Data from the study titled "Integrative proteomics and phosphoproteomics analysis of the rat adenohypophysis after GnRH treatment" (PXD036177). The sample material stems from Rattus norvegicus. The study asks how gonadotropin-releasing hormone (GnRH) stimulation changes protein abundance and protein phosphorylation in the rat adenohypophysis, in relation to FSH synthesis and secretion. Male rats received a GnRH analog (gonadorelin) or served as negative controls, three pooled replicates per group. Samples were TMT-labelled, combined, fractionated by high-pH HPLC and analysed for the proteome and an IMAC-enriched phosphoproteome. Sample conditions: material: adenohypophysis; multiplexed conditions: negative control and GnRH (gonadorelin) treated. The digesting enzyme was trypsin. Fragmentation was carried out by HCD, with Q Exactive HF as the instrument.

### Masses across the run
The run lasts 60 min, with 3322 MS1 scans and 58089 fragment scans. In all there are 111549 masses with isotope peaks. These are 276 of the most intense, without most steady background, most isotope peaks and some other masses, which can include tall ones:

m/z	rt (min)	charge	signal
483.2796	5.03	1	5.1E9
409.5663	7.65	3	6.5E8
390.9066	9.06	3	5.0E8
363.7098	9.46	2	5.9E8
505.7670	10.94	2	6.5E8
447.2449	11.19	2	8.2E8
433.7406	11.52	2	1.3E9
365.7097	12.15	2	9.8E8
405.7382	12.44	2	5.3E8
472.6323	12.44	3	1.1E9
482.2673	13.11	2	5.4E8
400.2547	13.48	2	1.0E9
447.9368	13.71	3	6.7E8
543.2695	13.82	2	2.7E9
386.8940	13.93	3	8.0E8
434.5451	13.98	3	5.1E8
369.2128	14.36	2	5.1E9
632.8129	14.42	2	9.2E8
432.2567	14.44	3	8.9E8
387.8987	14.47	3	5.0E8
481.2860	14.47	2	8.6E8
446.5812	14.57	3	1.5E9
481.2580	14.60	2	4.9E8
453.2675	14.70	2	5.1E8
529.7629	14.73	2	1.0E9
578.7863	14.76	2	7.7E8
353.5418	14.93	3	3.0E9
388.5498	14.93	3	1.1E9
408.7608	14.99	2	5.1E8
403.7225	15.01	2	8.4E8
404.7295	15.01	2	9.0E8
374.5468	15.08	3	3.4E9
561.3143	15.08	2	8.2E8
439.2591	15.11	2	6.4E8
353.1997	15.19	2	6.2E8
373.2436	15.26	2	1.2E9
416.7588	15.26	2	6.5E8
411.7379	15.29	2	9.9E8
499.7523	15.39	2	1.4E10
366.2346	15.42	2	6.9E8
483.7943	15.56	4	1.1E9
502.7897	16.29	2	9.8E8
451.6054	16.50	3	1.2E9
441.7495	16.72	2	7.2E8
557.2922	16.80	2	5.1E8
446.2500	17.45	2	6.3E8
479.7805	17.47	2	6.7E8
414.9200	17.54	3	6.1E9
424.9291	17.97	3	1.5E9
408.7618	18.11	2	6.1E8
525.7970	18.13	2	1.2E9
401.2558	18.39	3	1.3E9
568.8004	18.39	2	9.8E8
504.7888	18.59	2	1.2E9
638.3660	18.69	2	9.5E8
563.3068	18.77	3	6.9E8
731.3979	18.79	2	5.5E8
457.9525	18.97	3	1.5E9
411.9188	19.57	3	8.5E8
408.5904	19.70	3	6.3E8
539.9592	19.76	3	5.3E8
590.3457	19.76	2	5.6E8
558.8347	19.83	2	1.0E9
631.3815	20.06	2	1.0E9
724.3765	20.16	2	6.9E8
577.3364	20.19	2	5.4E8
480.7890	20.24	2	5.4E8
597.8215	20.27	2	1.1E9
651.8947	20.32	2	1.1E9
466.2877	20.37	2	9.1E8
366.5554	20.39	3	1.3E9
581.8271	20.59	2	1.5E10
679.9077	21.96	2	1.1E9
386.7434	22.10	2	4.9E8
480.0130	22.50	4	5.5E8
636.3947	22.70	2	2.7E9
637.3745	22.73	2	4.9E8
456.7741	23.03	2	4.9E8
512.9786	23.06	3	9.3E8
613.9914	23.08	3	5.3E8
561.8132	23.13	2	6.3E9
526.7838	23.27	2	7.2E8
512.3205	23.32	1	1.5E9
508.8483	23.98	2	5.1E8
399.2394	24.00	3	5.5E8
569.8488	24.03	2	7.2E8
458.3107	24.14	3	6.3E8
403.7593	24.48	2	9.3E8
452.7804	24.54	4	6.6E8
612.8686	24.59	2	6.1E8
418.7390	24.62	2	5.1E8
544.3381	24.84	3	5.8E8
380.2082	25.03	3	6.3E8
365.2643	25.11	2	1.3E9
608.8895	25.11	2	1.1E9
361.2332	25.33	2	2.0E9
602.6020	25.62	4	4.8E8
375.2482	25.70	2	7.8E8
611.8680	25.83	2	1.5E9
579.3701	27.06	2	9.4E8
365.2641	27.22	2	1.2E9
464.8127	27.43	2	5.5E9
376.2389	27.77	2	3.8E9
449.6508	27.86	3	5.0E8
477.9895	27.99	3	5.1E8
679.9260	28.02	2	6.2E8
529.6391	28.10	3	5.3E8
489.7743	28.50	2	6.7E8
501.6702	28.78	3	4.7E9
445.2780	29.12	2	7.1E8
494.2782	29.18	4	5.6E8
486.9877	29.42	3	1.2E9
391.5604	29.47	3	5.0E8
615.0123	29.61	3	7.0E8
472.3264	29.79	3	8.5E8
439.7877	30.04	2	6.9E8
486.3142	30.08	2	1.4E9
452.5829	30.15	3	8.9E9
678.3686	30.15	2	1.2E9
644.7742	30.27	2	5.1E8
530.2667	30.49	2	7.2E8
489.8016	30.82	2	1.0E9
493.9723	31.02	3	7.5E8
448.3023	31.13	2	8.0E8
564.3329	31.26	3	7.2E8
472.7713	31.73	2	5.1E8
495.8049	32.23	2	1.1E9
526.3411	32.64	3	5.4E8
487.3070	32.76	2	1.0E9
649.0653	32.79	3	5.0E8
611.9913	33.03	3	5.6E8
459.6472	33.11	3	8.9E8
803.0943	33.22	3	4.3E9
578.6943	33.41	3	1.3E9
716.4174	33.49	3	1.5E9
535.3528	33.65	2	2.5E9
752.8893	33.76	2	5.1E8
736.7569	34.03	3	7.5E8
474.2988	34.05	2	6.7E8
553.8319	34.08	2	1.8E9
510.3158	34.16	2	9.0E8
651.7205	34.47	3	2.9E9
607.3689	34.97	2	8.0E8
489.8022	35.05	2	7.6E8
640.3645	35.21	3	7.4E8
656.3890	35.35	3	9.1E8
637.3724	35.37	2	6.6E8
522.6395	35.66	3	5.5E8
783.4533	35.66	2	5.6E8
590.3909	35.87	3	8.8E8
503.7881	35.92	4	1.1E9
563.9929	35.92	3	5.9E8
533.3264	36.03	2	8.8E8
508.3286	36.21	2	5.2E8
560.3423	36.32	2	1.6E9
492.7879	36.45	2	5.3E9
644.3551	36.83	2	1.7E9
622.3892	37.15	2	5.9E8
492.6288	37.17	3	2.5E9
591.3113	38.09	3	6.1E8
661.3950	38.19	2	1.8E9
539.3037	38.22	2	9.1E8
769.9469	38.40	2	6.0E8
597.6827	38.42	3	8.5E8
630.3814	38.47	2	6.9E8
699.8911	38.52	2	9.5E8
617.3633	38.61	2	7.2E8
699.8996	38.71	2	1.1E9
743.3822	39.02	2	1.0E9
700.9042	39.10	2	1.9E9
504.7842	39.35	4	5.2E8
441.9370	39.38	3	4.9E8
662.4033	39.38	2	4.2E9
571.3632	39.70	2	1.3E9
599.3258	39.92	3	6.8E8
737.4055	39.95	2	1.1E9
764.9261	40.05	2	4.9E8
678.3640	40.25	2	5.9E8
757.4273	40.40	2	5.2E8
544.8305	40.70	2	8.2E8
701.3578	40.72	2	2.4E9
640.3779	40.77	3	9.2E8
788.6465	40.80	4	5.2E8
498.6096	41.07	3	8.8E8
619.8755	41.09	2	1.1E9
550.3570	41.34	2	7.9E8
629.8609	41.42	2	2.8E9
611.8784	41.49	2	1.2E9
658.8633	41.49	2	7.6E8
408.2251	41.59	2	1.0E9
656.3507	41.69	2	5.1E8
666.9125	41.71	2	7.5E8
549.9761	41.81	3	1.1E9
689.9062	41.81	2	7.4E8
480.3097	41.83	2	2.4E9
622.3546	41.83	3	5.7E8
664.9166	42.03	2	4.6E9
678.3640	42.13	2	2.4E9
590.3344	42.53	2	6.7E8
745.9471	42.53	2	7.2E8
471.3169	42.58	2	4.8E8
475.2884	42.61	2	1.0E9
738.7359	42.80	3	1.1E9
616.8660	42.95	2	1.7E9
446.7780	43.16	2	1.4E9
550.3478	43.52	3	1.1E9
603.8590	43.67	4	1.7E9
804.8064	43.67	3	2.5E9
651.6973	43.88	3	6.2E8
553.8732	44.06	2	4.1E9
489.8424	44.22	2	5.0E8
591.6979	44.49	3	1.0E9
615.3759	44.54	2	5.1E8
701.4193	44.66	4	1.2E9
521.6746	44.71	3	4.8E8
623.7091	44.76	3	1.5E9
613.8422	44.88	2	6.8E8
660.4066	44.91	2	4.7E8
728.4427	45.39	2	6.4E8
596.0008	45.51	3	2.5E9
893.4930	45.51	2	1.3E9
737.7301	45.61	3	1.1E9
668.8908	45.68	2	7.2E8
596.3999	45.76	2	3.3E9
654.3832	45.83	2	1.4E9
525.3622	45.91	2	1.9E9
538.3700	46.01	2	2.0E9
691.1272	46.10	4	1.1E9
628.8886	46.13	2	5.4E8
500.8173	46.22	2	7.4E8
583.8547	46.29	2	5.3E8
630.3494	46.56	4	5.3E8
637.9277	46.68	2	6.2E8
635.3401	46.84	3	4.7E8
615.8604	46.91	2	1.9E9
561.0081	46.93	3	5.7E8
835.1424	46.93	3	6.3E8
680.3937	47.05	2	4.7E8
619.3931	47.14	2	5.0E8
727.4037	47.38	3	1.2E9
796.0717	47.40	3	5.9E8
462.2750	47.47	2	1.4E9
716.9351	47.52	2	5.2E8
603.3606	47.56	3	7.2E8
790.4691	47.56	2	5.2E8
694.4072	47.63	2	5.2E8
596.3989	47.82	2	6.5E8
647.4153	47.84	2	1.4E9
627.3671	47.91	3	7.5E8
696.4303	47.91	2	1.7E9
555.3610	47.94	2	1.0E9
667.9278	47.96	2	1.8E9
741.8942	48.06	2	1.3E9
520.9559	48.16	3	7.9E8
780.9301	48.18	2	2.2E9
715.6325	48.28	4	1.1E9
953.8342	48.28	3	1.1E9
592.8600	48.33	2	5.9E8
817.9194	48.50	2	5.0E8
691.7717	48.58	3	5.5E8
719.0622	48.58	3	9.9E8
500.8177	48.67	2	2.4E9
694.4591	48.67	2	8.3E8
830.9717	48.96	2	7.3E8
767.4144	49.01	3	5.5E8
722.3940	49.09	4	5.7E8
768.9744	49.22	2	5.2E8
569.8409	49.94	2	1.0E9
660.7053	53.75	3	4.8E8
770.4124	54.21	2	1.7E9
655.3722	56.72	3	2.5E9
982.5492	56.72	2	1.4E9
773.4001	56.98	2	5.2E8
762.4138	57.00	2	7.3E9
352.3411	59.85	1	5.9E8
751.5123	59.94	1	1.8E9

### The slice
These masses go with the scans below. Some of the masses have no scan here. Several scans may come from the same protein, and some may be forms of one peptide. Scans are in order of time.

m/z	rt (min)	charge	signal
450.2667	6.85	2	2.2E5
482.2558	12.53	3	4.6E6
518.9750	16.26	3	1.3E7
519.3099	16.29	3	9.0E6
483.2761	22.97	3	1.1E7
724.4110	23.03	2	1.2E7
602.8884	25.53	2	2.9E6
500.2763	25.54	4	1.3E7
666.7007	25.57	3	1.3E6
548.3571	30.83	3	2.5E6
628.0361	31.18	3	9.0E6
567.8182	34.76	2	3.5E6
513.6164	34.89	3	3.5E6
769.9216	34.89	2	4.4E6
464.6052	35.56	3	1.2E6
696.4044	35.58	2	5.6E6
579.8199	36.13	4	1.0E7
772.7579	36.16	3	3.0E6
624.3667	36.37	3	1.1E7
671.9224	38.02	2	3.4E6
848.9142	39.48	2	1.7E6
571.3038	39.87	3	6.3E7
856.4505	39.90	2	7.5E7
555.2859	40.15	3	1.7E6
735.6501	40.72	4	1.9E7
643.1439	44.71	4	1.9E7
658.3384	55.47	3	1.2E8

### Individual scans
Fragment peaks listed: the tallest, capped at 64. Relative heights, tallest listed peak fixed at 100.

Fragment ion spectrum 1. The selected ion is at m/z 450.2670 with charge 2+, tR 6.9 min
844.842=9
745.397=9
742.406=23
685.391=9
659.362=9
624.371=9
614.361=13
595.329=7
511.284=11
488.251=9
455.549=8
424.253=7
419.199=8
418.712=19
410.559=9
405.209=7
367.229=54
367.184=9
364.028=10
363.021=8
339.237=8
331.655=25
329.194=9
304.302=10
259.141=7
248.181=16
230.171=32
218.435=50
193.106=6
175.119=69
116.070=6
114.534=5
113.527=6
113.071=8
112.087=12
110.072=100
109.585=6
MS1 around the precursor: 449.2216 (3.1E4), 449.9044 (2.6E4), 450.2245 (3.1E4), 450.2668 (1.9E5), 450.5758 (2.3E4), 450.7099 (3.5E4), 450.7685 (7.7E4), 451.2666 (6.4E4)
Best candidate: unassigned

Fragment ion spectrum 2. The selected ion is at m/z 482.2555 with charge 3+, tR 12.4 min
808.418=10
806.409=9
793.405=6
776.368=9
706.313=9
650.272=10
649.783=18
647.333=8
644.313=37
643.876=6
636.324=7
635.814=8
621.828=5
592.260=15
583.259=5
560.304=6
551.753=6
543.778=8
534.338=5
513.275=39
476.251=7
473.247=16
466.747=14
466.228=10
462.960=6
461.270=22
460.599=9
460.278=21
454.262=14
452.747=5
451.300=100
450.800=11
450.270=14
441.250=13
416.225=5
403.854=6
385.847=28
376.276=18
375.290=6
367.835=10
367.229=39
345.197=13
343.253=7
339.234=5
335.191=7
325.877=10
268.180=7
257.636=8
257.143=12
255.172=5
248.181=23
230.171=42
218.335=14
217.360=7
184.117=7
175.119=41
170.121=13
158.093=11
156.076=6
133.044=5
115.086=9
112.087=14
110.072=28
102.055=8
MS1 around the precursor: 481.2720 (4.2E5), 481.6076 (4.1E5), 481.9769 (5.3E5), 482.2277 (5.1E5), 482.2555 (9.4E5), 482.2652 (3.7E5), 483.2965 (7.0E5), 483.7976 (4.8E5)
Best candidate: [TMT6plex]-IC[Carbamidomethyl]GSERPGPSR
Posterior probability: 99%
Peak assignments:
imm. E	102.055
imm. R-NH3	112.087
imm. C(cam)	133.044
y1-NH3	158.093
y1	175.119
intact tag	230.171
y5^2+	257.143
y6^2+	335.191
b1	343.253
y4	416.225
b6^2+	466.747
precursor-H2O^3+	476.251
y5	513.275
b8^2+	543.778
y10^2+	551.753
b3	560.304
b10^2+	635.814
b4	647.333
b5	776.368

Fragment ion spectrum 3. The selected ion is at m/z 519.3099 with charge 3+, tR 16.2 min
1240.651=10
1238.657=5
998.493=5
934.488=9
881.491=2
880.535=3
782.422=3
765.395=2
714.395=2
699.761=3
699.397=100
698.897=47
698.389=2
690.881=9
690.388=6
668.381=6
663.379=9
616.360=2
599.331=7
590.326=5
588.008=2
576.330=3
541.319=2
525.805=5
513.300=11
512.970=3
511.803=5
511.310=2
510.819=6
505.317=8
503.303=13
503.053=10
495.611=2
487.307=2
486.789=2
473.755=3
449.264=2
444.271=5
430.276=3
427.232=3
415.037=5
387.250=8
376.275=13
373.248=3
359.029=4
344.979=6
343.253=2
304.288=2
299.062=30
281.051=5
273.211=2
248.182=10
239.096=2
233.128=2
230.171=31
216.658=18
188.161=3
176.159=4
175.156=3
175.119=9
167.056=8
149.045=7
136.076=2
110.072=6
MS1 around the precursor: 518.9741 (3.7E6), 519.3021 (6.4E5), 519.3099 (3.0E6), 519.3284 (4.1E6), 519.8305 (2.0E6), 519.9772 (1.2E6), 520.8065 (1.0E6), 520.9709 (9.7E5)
Best candidate: [TMT6plex]-GK[TMT6plex]ENYEK[TMT6plex] as its M+1 isotope
Posterior probability: 65%
Alternative assignments: anything else (35%)
Peak assignments:
imm. Y	136.076
intact tag	230.171
y1	376.275
b3^2+	387.250
b4^2+	444.271
y2-H2O	487.307
y2	505.317
precursor-H2O^3+	512.970
precursor-NH3^3+	513.300
b5^2+	525.805
b6^2+	590.326
y3	668.381
y4-NH3	765.395
y4	782.422

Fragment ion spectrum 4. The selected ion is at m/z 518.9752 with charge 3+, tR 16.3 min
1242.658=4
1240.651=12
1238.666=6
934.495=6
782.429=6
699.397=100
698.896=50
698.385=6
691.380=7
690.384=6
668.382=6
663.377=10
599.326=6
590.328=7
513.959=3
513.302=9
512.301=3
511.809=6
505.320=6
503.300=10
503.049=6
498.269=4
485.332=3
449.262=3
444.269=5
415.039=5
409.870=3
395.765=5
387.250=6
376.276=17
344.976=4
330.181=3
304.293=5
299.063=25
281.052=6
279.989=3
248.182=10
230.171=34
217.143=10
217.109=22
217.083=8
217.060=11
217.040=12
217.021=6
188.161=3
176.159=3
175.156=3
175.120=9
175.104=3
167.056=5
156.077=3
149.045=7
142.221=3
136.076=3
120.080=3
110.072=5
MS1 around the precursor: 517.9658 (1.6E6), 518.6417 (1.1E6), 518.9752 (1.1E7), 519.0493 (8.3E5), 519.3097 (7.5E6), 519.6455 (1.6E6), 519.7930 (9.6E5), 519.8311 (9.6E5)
Best candidate: [TMT6plex]-GK[TMT6plex]ENYEK[TMT6plex]
Posterior probability: 90%
Peak assignments:
imm. Y	136.076
intact tag	230.171
y1	376.276
b3^2+	387.250
b4^2+	444.269
y2	505.320
precursor-NH3^3+	513.302
b6^2+	590.328
y3	668.382
y4	782.429

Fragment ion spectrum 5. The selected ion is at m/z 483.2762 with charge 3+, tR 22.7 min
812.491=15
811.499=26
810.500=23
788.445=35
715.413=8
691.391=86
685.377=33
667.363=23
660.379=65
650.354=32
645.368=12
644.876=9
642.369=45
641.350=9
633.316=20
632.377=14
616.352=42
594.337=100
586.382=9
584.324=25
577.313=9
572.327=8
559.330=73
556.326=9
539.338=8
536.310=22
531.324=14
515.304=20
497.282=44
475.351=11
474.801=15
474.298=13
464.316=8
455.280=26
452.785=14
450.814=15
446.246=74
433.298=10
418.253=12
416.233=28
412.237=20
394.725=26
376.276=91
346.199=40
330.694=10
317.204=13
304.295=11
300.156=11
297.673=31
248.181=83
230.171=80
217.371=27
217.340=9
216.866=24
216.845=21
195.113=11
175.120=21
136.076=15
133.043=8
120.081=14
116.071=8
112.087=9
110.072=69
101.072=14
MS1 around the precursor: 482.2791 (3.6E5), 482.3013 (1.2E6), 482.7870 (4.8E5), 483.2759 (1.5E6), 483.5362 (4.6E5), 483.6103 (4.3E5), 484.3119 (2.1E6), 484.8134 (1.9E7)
Best candidate: [TMT6plex]-SEITPPPPQPR
Posterior probability: 99%
Peak assignments:
imm. Q	101.072
imm. R-NH3	112.087
y1	175.120
intact tag	230.171
y5^2+	297.673
b1	317.204
y6^2+	346.199
y7^2+	394.725
a2	418.253
b2	446.246
y4	497.282
b3	559.330
y5-NH3	577.313
y5	594.337
b4-H2O	642.369
b4	660.379
y6	691.391
y7	788.445

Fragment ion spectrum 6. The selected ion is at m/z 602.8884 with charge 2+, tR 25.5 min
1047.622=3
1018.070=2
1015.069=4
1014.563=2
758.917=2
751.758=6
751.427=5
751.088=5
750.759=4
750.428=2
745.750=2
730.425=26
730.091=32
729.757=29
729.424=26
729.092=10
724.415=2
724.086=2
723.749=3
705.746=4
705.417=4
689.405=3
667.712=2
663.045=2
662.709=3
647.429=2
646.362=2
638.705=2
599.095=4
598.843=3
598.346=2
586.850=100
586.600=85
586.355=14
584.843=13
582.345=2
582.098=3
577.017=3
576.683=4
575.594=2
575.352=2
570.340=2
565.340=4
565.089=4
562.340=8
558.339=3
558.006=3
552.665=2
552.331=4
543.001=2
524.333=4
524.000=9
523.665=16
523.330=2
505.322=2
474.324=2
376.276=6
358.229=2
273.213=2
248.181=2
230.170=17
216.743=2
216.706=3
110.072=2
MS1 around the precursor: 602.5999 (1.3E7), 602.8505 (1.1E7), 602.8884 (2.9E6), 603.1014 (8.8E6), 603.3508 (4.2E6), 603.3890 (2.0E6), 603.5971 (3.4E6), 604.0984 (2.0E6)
Best candidate: [TMT6plex]-QTVLASK[TMT6plex]
Posterior probability: 85%
Alternative assignments: anything else (15%)
Peak assignments:
intact tag	230.170
b1	358.229
y1	376.276
b3	558.339
y4	647.429

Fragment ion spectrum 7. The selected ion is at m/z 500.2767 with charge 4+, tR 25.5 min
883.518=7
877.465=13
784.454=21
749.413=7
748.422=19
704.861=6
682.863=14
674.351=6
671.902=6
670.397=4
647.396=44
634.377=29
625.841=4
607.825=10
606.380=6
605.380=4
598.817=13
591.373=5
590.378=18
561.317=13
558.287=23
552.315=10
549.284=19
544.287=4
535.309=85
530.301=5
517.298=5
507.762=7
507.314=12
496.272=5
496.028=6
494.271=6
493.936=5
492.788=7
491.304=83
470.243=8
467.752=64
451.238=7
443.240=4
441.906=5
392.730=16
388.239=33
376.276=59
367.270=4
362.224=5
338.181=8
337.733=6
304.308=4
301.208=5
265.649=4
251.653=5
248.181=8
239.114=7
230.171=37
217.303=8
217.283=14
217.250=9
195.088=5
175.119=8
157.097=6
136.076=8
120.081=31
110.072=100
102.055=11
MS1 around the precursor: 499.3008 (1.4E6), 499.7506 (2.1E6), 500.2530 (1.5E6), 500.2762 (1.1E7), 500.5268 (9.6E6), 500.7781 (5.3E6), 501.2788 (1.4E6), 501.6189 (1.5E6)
Best candidate: [TMT6plex]-ASFVNEHTVHGVDK[TMT6plex]
Posterior probability: 99%
Peak assignments:
imm. E	102.055
imm. H	110.072
imm. F	120.081
internal GV	157.097
internal HG	195.088
intact tag	230.171
internal HT	239.114
b1	301.208
internal HTV	338.181
y1	376.276
b2	388.239
y5^2+	392.730
b10^3+	451.238
b11^3+	470.243
y2	491.304
y7^2+	492.788
precursor-NH3^4+	496.028
a3	507.314
b7^2+	507.762
b3-H2O	517.298
b3	535.309
b8-H2O^2+	549.284
y8-H2O^2+	552.315
b8^2+	558.287
y8^2+	561.317
y3	590.378
b9-H2O^2+	598.817
a4	606.380
b9^2+	607.825
y9^2+	625.841
b4	634.377
y4	647.396
y10-NH3^2+	674.351
y10^2+	682.863
b11^2+	704.861
b5	748.422
y5	784.454
b6	877.465
y6	883.518

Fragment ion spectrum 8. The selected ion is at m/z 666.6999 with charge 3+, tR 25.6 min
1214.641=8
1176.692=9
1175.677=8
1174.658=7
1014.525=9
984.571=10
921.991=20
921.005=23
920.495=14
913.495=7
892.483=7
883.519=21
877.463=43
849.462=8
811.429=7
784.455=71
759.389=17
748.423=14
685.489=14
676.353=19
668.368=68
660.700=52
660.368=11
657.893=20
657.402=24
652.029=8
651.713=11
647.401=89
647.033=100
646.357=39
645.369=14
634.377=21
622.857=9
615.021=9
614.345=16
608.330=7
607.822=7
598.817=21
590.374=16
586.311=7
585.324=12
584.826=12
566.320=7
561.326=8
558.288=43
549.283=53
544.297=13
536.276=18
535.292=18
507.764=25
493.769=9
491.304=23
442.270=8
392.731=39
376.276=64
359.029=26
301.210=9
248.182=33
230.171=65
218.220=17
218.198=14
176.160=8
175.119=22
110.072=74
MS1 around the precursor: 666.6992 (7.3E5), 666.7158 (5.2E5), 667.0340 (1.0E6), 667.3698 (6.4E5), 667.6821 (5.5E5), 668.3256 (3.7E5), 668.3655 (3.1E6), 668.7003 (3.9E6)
Same neutral mass as scan 7, in a different charge state and at about the same time. Recurring here: scan 7's y1, y2, y3, y4, y5, y5^2+, y6 and y8^2+.
Best candidate: [TMT6plex]-ASFVNEHTVHGVDK[TMT6plex]
Posterior probability: 99%
Peak assignments:
imm. H	110.072
intact tag	230.171
b1	301.210
y1	376.276
y5^2+	392.731
y6^2+	442.270
y2	491.304
b7^2+	507.764
b8-H2O^2+	549.283
b8^2+	558.288
y8^2+	561.326
y3	590.374
b9-H2O^2+	598.817
b9^2+	607.822
b4	634.377
y4	647.401
precursor-H2O^3+	660.700
b10^2+	676.353
b5	748.423
y5	784.455
b6	877.463
y6	883.519
y7	984.571
b7	1014.525
b9	1214.641

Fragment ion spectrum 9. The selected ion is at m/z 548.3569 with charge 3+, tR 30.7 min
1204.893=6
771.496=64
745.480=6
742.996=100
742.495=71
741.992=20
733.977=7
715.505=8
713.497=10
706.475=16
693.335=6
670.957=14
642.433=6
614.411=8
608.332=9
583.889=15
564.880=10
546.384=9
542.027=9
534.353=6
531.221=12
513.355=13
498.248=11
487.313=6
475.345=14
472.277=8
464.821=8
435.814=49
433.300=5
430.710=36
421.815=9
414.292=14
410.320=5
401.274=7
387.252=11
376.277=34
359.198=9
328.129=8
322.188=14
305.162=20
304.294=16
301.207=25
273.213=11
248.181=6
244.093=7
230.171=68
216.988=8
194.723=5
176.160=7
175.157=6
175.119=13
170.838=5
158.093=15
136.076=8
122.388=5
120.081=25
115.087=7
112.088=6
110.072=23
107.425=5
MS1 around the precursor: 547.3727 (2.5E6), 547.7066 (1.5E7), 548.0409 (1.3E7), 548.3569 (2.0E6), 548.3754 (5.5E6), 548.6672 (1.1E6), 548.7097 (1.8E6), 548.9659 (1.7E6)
Best candidate: unassigned

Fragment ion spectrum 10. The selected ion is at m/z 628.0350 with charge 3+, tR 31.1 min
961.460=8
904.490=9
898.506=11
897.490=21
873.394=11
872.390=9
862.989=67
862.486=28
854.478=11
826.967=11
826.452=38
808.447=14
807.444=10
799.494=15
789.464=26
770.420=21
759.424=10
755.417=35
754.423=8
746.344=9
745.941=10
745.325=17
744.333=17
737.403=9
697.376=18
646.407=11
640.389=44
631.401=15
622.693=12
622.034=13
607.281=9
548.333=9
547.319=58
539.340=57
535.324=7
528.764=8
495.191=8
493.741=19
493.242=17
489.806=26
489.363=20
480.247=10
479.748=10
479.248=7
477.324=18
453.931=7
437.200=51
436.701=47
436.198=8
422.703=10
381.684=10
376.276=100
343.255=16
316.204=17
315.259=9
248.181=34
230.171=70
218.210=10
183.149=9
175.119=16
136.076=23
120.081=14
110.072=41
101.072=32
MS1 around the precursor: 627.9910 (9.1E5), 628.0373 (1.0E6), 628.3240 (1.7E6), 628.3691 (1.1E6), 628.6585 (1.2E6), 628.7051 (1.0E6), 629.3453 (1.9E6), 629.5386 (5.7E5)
Best candidate: [TMT6plex]-LYK[TMT6plex]DDQGN[Deamidated]LK[TMT6plex]
Posterior probability: 70%
Alternative assignments: [TMT6plex]-LYK[TMT6plex]DDQ[Deamidated]GNLK[TMT6plex] (25%)
Peak assignments for the leading candidate:
imm. Q	101.072
imm. Y	136.076
intact tag	230.171
a1	315.259
b1	343.255
y1	376.276
y2	489.363
b4^2+	489.806
b5^2+	547.319
precursor-H2O^3+	622.034
b8^2+	697.376
y9^2+	770.420
y5	789.464
y6	904.490

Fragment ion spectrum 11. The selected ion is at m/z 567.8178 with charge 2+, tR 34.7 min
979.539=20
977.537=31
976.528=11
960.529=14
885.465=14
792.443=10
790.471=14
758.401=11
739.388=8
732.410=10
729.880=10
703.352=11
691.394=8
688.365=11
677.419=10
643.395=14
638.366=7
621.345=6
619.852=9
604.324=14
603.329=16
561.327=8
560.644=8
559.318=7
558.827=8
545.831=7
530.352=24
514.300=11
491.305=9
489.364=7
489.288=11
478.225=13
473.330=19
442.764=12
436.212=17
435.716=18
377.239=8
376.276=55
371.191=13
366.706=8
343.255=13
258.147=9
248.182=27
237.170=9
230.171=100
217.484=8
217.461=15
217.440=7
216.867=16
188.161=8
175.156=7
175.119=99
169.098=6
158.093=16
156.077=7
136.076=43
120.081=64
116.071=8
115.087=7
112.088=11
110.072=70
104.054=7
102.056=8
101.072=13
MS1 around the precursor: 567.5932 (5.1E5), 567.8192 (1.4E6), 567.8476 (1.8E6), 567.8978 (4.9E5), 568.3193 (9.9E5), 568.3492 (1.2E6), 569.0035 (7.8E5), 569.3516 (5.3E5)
Best candidate: [TMT6plex]-FHFAIDR
Posterior probability: 75%
Alternative assignments: anything else (25%)
Peak assignments:
imm. H	110.072
imm. R-NH3	112.088
imm. F	120.081
y1-NH3	158.093
y1	175.119
intact tag	230.171
b4^2+	366.706
y6-NH3^2+	371.191
b1	377.239
b2	514.300
precursor-NH3^2+	559.318
y5-H2O	603.329
y5-NH3	604.324
y5	621.345
b4	732.410
y6	758.401
b6	960.529

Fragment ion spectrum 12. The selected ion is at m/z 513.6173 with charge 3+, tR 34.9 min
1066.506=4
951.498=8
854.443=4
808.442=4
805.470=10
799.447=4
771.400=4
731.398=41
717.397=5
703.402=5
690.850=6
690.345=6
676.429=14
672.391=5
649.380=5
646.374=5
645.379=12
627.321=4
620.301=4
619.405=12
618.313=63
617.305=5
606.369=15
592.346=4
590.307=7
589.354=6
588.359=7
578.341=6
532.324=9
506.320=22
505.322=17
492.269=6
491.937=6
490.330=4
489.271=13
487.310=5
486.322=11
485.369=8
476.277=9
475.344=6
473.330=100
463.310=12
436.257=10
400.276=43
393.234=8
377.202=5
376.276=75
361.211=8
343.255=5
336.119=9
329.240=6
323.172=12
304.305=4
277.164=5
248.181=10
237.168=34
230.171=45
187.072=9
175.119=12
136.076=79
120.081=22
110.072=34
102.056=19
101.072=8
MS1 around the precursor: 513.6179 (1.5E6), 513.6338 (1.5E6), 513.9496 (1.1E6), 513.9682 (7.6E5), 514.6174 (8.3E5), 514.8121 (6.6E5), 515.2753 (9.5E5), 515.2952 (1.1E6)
Best candidate: [TMT6plex]-MQELYGDPK[TMT6plex]
Posterior probability: 99%
Peak assignments:
imm. Q	101.072
imm. E	102.056
imm. Y	136.076
intact tag	230.171
y2^2+	237.168
internal YGD	336.119
b1	361.211
y1	376.276
y2	473.330
b2	489.271
y3	588.359
b3	618.313
y4	645.379
a4	703.402
b4	731.398
y5	808.442
b7	1066.506

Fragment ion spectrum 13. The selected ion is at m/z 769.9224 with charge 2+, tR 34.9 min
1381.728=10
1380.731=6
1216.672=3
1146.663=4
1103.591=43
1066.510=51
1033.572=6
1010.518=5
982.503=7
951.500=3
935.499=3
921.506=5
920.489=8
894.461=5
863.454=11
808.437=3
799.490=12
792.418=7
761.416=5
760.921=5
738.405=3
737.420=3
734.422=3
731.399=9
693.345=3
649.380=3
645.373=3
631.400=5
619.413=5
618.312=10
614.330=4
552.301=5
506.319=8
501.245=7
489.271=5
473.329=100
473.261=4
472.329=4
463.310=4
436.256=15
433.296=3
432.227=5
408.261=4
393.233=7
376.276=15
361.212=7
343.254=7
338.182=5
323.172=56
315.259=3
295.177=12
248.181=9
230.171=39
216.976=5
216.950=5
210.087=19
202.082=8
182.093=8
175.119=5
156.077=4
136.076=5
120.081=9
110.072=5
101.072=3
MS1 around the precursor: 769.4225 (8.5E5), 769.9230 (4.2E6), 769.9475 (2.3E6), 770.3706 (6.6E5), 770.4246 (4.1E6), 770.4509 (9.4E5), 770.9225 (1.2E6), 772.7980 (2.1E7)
The same neutral mass as scan 12, at another charge and at about the same time. The peaks in common include scan 12's b2, b3, b4, b7, y1, y2, y4 and y5.
Best candidate: [TMT6plex]-MQELYGDPK[TMT6plex]
Posterior probability: 99%
Peak assignments:
imm. Q	101.072
imm. Y	136.076
intact tag	230.171
b1	361.212
y1	376.276
y2	473.329
b2	489.271
b3	618.312
y4	645.373
b4	731.399
precursor-H2O^2+	760.921
y5	808.437
b5	894.461
b7	1066.510
Probably co-isolated: [TMT6plex]-YLIGEQTEK[TMT6plex] [z=2] - b2 506.319, y4 734.422, y6 920.489, y7 1033.572, y8 1146.663

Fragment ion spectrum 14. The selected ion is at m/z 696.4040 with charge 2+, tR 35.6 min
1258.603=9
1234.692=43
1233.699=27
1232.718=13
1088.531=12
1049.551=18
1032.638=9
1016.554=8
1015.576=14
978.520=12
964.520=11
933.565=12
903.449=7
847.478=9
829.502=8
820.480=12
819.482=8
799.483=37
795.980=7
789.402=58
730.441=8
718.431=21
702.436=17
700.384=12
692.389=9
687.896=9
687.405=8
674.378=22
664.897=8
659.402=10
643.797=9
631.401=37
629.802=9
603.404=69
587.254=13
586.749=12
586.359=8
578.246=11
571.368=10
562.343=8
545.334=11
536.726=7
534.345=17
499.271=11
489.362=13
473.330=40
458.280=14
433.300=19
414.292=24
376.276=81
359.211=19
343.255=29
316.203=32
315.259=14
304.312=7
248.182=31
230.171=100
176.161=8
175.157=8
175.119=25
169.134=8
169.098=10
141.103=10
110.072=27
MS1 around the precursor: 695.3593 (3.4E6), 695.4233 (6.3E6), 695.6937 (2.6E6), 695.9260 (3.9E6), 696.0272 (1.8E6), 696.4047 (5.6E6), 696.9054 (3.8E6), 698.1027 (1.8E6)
Best candidate: [TMT6plex]-LAMEN[Deamidated]NIK[TMT6plex]
Posterior probability: 99%
Peak assignments:
intact tag	230.171
a1	315.259
b1	343.255
y1	376.276
b2	414.292
y2	489.362
b3	545.334
y3	603.404
b4	674.378
precursor-H2O^2+	687.405
precursor-NH3^2+	687.896
y4	718.431
b5	789.402
y5	847.478
b6	903.449
y6	978.520
y7	1049.551

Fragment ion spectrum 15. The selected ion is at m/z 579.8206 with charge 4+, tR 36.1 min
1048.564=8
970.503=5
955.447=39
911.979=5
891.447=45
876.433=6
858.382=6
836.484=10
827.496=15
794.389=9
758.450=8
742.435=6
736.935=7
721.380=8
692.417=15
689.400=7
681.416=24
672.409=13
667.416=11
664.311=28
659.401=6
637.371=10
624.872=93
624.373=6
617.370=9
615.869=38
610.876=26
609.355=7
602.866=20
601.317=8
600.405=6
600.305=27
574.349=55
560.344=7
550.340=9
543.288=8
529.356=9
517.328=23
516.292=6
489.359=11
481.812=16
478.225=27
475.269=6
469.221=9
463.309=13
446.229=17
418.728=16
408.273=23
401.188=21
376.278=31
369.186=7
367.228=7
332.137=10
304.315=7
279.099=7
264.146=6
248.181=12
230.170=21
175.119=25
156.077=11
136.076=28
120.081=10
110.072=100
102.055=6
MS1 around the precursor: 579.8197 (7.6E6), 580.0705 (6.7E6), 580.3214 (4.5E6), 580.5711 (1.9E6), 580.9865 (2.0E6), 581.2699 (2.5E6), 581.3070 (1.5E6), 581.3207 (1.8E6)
Best candidate: [TMT6plex]-IK[TMT6plex]DFANTIPGHGGIM[Oxidation]DR
Posterior probability: 99%
Peak assignments:
imm. H	110.072
imm. F	120.081
y1	175.119
intact tag	230.170
y7^2+	401.188
b3^2+	408.273
y9-CH4SO^2+	446.229
y9-H2O^2+	469.221
y9^2+	478.225
b4^2+	481.812
b5^2+	517.328
y5-CH4SO	543.288
b6^2+	574.349
b7-H2O^2+	615.869
b7^2+	624.872
y6	664.311
b8-H2O^2+	672.409
b8^2+	681.416
b10^2+	758.450
y8-CH4SO	794.389
y9-CH4SO	891.447
y9	955.447

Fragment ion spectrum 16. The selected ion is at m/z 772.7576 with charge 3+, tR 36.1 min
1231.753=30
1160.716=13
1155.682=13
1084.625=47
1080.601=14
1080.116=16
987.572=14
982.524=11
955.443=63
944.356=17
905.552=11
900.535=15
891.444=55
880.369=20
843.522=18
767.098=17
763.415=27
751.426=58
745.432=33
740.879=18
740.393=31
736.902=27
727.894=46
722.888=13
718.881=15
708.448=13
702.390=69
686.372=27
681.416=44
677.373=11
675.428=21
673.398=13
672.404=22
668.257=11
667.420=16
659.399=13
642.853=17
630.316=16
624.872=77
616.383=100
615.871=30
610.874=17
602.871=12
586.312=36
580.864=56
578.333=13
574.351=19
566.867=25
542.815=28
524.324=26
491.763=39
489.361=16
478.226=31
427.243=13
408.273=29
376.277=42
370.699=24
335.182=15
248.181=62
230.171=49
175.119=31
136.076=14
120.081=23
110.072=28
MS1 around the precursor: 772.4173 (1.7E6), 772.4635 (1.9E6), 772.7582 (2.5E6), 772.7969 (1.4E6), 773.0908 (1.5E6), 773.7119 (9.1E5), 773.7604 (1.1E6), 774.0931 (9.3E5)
The same neutral mass as scan 15, at another charge and at about the same time. The peaks in common include scan 15's b3^2+, b6^2+, b7^2+, b8^2+, y1, y9 and y9^2+.
Best candidate: [TMT6plex]-IK[TMT6plex]DFANTIPGHGGIM[Oxidation]DR
Posterior probability: 90%
Peak assignments:
imm. H	110.072
imm. F	120.081
y1	175.119
intact tag	230.171
b3^2+	408.273
y9^2+	478.226
b6^2+	574.351
b7-H2O^2+	615.871
b7^2+	624.872
b8-H2O^2+	672.404
b8^2+	681.416
precursor-CH4SO^3+	751.426
y9-CH4SO	891.444
y9	955.443
Probably co-isolated: [TMT6plex]-K[TMT6plex]FQQGIAPSGPAGELK[TMT6plex] [z=3] - y1 376.277, y2 489.361, y4 675.428, y7 900.535, y8 987.572, y9 1084.625, b6 1160.716, b7 1231.753

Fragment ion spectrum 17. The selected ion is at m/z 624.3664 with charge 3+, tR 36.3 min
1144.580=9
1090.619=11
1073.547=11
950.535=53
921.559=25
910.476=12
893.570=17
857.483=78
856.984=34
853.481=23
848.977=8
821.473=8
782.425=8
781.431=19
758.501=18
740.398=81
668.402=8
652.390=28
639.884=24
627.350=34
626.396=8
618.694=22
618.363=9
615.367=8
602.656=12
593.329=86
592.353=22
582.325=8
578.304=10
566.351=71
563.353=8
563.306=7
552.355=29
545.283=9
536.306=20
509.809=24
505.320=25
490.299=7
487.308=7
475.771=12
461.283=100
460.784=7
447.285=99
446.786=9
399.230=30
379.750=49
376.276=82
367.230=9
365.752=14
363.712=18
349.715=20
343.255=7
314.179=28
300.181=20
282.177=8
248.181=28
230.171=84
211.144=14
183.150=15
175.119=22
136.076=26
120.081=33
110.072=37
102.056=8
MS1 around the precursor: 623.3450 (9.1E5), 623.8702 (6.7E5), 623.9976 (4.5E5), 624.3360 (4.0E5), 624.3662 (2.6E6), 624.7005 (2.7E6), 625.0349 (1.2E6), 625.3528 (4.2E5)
Best candidate: [TMT6plex]-K[TMT6plex]GNYPLFGC[Carbamidomethyl]K[TMT6plex]
Posterior probability: 99%
Peak assignments:
imm. F	120.081
imm. Y	136.076
internal PL-CO	183.150
internal PL	211.144
intact tag	230.171
y1	376.276
b3^2+	379.750
b4^2+	461.283
y6^2+	475.771
b5^2+	509.809
y2	536.306
b6^2+	566.351
y3	593.329
precursor-H2O^3+	618.363
precursor-NH3^3+	618.694
b7^2+	639.884
b8^2+	668.402
y4	740.398
y5	853.481
b4	921.559
y6	950.535
Probably co-isolated: [TMT6plex]-LM[Oxidation]HVAYEEFEK[TMT6plex] [z=3] - y2 505.320, b3 627.350, y3 652.390, y4 781.431, y5 910.476, y7 1144.580

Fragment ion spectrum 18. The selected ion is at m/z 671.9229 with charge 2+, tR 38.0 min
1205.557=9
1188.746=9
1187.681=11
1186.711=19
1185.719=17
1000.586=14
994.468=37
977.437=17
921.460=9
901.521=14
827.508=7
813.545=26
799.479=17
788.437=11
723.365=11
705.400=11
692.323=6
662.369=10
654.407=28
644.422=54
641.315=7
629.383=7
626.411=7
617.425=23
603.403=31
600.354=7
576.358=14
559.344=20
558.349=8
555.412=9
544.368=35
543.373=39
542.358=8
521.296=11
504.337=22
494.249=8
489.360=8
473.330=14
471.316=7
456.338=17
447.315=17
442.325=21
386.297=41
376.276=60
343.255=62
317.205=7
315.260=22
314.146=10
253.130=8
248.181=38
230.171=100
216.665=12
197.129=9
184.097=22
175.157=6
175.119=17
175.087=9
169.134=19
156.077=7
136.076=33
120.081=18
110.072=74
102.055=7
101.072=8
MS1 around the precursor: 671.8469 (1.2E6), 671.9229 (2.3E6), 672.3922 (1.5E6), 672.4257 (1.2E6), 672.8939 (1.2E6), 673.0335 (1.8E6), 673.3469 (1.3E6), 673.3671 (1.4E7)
Best candidate: [TMT6plex]-LVIDEPAK[TMT6plex]
Posterior probability: 55%
Alternative assignments: [TMT6plex]-LVIEDAPK[TMT6plex] (45%)
Peak assignments for the leading candidate:
imm. E	102.055
intact tag	230.171
a1	315.260
b1	343.255
y1	376.276
b2	442.325
y2	447.315
y3	544.368
b3	555.412
y5	788.437
b5	799.479
y6	901.521
y7	1000.586

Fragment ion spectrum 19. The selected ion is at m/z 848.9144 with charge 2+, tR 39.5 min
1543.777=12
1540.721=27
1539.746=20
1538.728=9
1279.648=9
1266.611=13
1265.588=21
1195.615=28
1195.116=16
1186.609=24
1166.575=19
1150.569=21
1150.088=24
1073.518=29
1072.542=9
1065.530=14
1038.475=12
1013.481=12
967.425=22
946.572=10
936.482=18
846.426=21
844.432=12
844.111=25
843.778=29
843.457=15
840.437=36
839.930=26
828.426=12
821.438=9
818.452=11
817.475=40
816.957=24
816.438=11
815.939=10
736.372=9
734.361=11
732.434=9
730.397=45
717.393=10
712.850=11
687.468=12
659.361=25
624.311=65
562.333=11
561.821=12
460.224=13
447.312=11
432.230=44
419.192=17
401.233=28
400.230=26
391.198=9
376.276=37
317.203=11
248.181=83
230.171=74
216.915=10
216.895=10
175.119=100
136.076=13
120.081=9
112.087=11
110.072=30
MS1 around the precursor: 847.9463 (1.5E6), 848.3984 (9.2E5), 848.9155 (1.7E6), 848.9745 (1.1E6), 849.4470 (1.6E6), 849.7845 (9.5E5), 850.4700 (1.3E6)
Best candidate: [TMT6plex]-SDGGLAPMDAFSGSR
Posterior probability: 90%
Peak assignments:
imm. R-NH3	112.087
imm. F	120.081
y1	175.119
intact tag	230.171
b1	317.203
b2	432.230
y6	624.311
b5	659.361
b6	730.397
y9	967.425
y10	1038.475
b9	1073.518
y13	1265.588

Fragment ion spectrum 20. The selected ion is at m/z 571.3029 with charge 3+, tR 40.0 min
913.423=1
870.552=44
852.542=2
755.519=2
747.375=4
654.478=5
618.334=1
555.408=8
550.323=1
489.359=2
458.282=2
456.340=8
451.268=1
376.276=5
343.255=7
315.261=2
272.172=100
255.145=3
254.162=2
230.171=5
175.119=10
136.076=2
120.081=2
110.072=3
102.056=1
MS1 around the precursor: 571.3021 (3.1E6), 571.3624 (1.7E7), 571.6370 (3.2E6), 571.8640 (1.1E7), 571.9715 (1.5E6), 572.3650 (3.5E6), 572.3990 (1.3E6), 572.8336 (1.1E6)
Best candidate: [TMT6plex]-GTTEEIC[Carbamidomethyl]QIYLR
Posterior probability: 90%
Peak assignments:
imm. E	102.056
imm. Y	136.076
y1	175.119
intact tag	230.171
y3	451.268
b4	618.334
b5	747.375

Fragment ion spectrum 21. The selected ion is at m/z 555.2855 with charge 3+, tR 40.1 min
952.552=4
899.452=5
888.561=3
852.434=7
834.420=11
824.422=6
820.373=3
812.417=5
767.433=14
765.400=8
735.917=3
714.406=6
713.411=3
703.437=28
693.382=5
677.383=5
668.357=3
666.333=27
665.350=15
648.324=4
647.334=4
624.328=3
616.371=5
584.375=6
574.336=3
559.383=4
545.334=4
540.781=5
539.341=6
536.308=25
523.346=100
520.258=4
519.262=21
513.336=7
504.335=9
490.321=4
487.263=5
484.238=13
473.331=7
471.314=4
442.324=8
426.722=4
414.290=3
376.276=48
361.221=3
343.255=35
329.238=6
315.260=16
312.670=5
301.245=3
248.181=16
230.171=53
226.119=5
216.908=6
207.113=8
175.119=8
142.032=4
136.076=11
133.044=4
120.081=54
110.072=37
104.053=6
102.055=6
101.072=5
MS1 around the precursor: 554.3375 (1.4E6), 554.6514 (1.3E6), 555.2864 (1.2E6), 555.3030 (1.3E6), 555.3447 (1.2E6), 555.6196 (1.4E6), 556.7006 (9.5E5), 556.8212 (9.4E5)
Best candidate: [TMT6plex]-SSDFVSFEC[Carbamidomethyl]K[TMT6plex]
Posterior probability: 99%
Peak assignments:
imm. E	102.055
imm. F	120.081
imm. C(cam)	133.044
intact tag	230.171
y1	376.276
b3	519.262
y2	536.308
y3-H2O	647.334
b4-H2O	648.324
y3	665.350
b4	666.333
b5	765.400
y4	812.417
b6-H2O	834.420
b6	852.434
y5	899.452

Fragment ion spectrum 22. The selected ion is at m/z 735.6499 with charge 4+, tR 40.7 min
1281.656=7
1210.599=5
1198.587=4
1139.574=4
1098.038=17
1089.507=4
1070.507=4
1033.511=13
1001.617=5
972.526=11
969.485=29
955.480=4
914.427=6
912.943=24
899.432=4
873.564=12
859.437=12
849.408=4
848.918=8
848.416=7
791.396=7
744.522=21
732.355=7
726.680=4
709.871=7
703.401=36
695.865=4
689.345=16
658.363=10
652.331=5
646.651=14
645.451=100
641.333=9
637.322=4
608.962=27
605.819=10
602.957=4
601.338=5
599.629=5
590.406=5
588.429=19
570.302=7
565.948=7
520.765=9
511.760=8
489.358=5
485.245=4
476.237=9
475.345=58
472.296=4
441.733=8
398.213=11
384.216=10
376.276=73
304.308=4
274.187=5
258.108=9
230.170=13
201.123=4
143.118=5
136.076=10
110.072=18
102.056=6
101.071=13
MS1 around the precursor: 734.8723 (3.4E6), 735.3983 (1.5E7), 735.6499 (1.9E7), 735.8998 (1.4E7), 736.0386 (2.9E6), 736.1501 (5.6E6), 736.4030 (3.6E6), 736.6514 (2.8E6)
Best candidate: [TMT6plex]-LEEGHSSAVAAHYNELQEVGLVK[TMT6plex] as its M+1 isotope
Posterior probability: 99%
Peak assignments:
imm. Q	101.071
imm. E	102.056
imm. H	110.072
imm. Y	136.076
intact tag	230.170
internal QE	258.108
y1	376.276
b5^2+	398.213
b6^2+	441.733
b2	472.296
y2	475.345
b7-H2O^2+	476.237
b7^2+	485.245
b8-H2O^2+	511.760
b8^2+	520.765
b14^3+	565.948
b9^2+	570.302
y3	588.429
b3	601.338
b10^2+	605.819
b15^3+	608.962
b11^2+	641.333
y4	645.451
b16^3+	646.651
b4	658.363
b17^3+	689.345
b12^2+	709.871
b18^3+	732.355
y5	744.522
b13^2+	791.396
b14^2+	848.416
b14^2+ isotope	848.918
y6	873.564
b15^2+	912.943
b7	969.485
y7	1001.617
b17^2+	1033.511
b18-NH3^2+	1089.507
b18^2+	1098.038
b9	1139.574
b11	1281.656

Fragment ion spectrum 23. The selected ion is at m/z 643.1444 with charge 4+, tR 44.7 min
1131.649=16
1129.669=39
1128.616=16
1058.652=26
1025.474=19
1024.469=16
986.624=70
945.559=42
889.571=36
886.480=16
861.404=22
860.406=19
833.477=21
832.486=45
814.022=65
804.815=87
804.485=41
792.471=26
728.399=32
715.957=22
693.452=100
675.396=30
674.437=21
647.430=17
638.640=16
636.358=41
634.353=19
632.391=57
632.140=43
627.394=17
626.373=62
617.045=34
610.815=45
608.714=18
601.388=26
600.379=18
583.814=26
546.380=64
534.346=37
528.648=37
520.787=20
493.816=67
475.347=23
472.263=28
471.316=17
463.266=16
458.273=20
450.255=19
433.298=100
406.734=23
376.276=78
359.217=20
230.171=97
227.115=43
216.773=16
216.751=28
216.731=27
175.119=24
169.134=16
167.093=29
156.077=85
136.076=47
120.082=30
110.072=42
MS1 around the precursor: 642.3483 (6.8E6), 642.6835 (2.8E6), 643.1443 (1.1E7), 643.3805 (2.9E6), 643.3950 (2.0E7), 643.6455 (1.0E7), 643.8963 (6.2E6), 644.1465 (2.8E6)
Best candidate: [TMT6plex]-DRPFPTPVSK[TMT6plex]PPVFLGK[TMT6plex]
Posterior probability: 99%
Peak assignments:
imm. F	120.082
intact tag	230.171
y1	376.276
y2	433.298
b6^2+	472.263
y7^2+	493.816
b7^2+	520.787
b10^3+	528.648
y3	546.380
b13^3+	626.373
precursor-H2O^4+	638.640
b14^3+	675.396
y4	693.452
y9^2+	715.957
b4-NH3	728.399
b10^2+	792.471
y11^2+	814.022
b11-NH3^2+	832.486
y6	889.571
y7	986.624

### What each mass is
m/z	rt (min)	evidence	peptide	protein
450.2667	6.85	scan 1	unknown	-
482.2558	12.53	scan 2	[TMT6plex]-IC[Carbamidomethyl]GSERPGPSR	Htatsf1
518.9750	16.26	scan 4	[TMT6plex]-GK[TMT6plex]ENYEK[TMT6plex]	Htatsf1
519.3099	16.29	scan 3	[TMT6plex]-GK[TMT6plex]ENYEK[TMT6plex] as its M+1 isotope (uncertain)	Htatsf1, if the peptide is right
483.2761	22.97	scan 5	[TMT6plex]-SEITPPPPQPR	Dbt
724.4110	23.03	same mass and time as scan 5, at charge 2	[TMT6plex]-SEITPPPPQPR	Dbt
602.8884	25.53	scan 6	[TMT6plex]-QTVLASK[TMT6plex]	Eif3c (or a close relative)
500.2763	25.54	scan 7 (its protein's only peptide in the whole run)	[TMT6plex]-ASFVNEHTVHGVDK[TMT6plex]	Txnrd2 (rests on one peptide)
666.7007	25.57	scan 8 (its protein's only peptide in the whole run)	[TMT6plex]-ASFVNEHTVHGVDK[TMT6plex]	Txnrd2 (rests on one peptide)
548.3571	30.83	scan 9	unknown	-
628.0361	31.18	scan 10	[TMT6plex]-LYK[TMT6plex]DDQGN[Deamidated]LK[TMT6plex] (site uncertain)	Htatsf1
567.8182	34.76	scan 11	[TMT6plex]-FHFAIDR (uncertain)	Oplah, if the peptide is right
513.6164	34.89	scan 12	[TMT6plex]-MQELYGDPK[TMT6plex]	Htatsf1
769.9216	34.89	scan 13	[TMT6plex]-MQELYGDPK[TMT6plex]	Htatsf1
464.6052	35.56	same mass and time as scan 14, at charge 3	[TMT6plex]-LAMEN[Deamidated]NIK[TMT6plex]	Dbt
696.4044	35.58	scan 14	[TMT6plex]-LAMEN[Deamidated]NIK[TMT6plex]	Dbt
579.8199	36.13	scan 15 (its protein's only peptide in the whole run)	[TMT6plex]-IK[TMT6plex]DFANTIPGHGGIM[Oxidation]DR	Cds1 (or a close relative) (rests on one peptide)
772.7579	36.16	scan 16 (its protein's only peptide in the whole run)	[TMT6plex]-IK[TMT6plex]DFANTIPGHGGIM[Oxidation]DR	Cds1 (or a close relative) (rests on one peptide)
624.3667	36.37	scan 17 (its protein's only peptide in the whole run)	[TMT6plex]-K[TMT6plex]GNYPLFGC[Carbamidomethyl]K[TMT6plex]	Rnmt (rests on one peptide)
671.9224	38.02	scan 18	[TMT6plex]-LVIDEPAK[TMT6plex] (uncertain)	Hdgf, if the peptide is right
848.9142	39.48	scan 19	[TMT6plex]-SDGGLAPMDAFSGSR	Oplah
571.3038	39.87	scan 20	[TMT6plex]-GTTEEIC[Carbamidomethyl]QIYLR	Eif3c
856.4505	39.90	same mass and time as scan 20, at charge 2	[TMT6plex]-GTTEEIC[Carbamidomethyl]QIYLR	Eif3c
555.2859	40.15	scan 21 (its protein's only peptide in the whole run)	[TMT6plex]-SSDFVSFEC[Carbamidomethyl]K[TMT6plex]	Il33 (rests on one peptide)
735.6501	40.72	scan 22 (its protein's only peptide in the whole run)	[TMT6plex]-LEEGHSSAVAAHYNELQEVGLVK[TMT6plex] as its M+1 isotope	Rnmt (rests on one peptide)
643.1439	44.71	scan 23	[TMT6plex]-DRPFPTPVSK[TMT6plex]PPVFLGK[TMT6plex]	Dbt
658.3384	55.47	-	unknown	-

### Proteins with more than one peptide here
- Scans 2, 4, 10, 12 and 13: 4 peptides of 17S U2 SnRNP complex component HTATSF1 (Htatsf1, A6KSQ2). These scans cover residues 18-26, 172-181, 388-398 and 524-530 of its 776 residues. Scan 3 may belong here too.
- Scans 5, 14 and 23: 3 peptides of Dihydrolipoamide acetyltransferase component of pyruvate dehydrogenase complex (Dbt, F7EMY8). These scans cover residues 180-187 and 223-250 of its 482 residues.
- Scans 6 and 20: 2 peptides of Eukaryotic translation initiation factor 3 subunit C (Eif3c, B5DFC8). These scans cover residues 247-253 and 492-503 of its 911 residues. 1 of the peptides could also come from a close relative.
- Scans 17 and 22: 2 peptides of mRNA cap guanine-N(7) methyltransferase (Rnmt, Q5U2U7). These scans cover residues 126-148 and 333-342 of its 461 residues.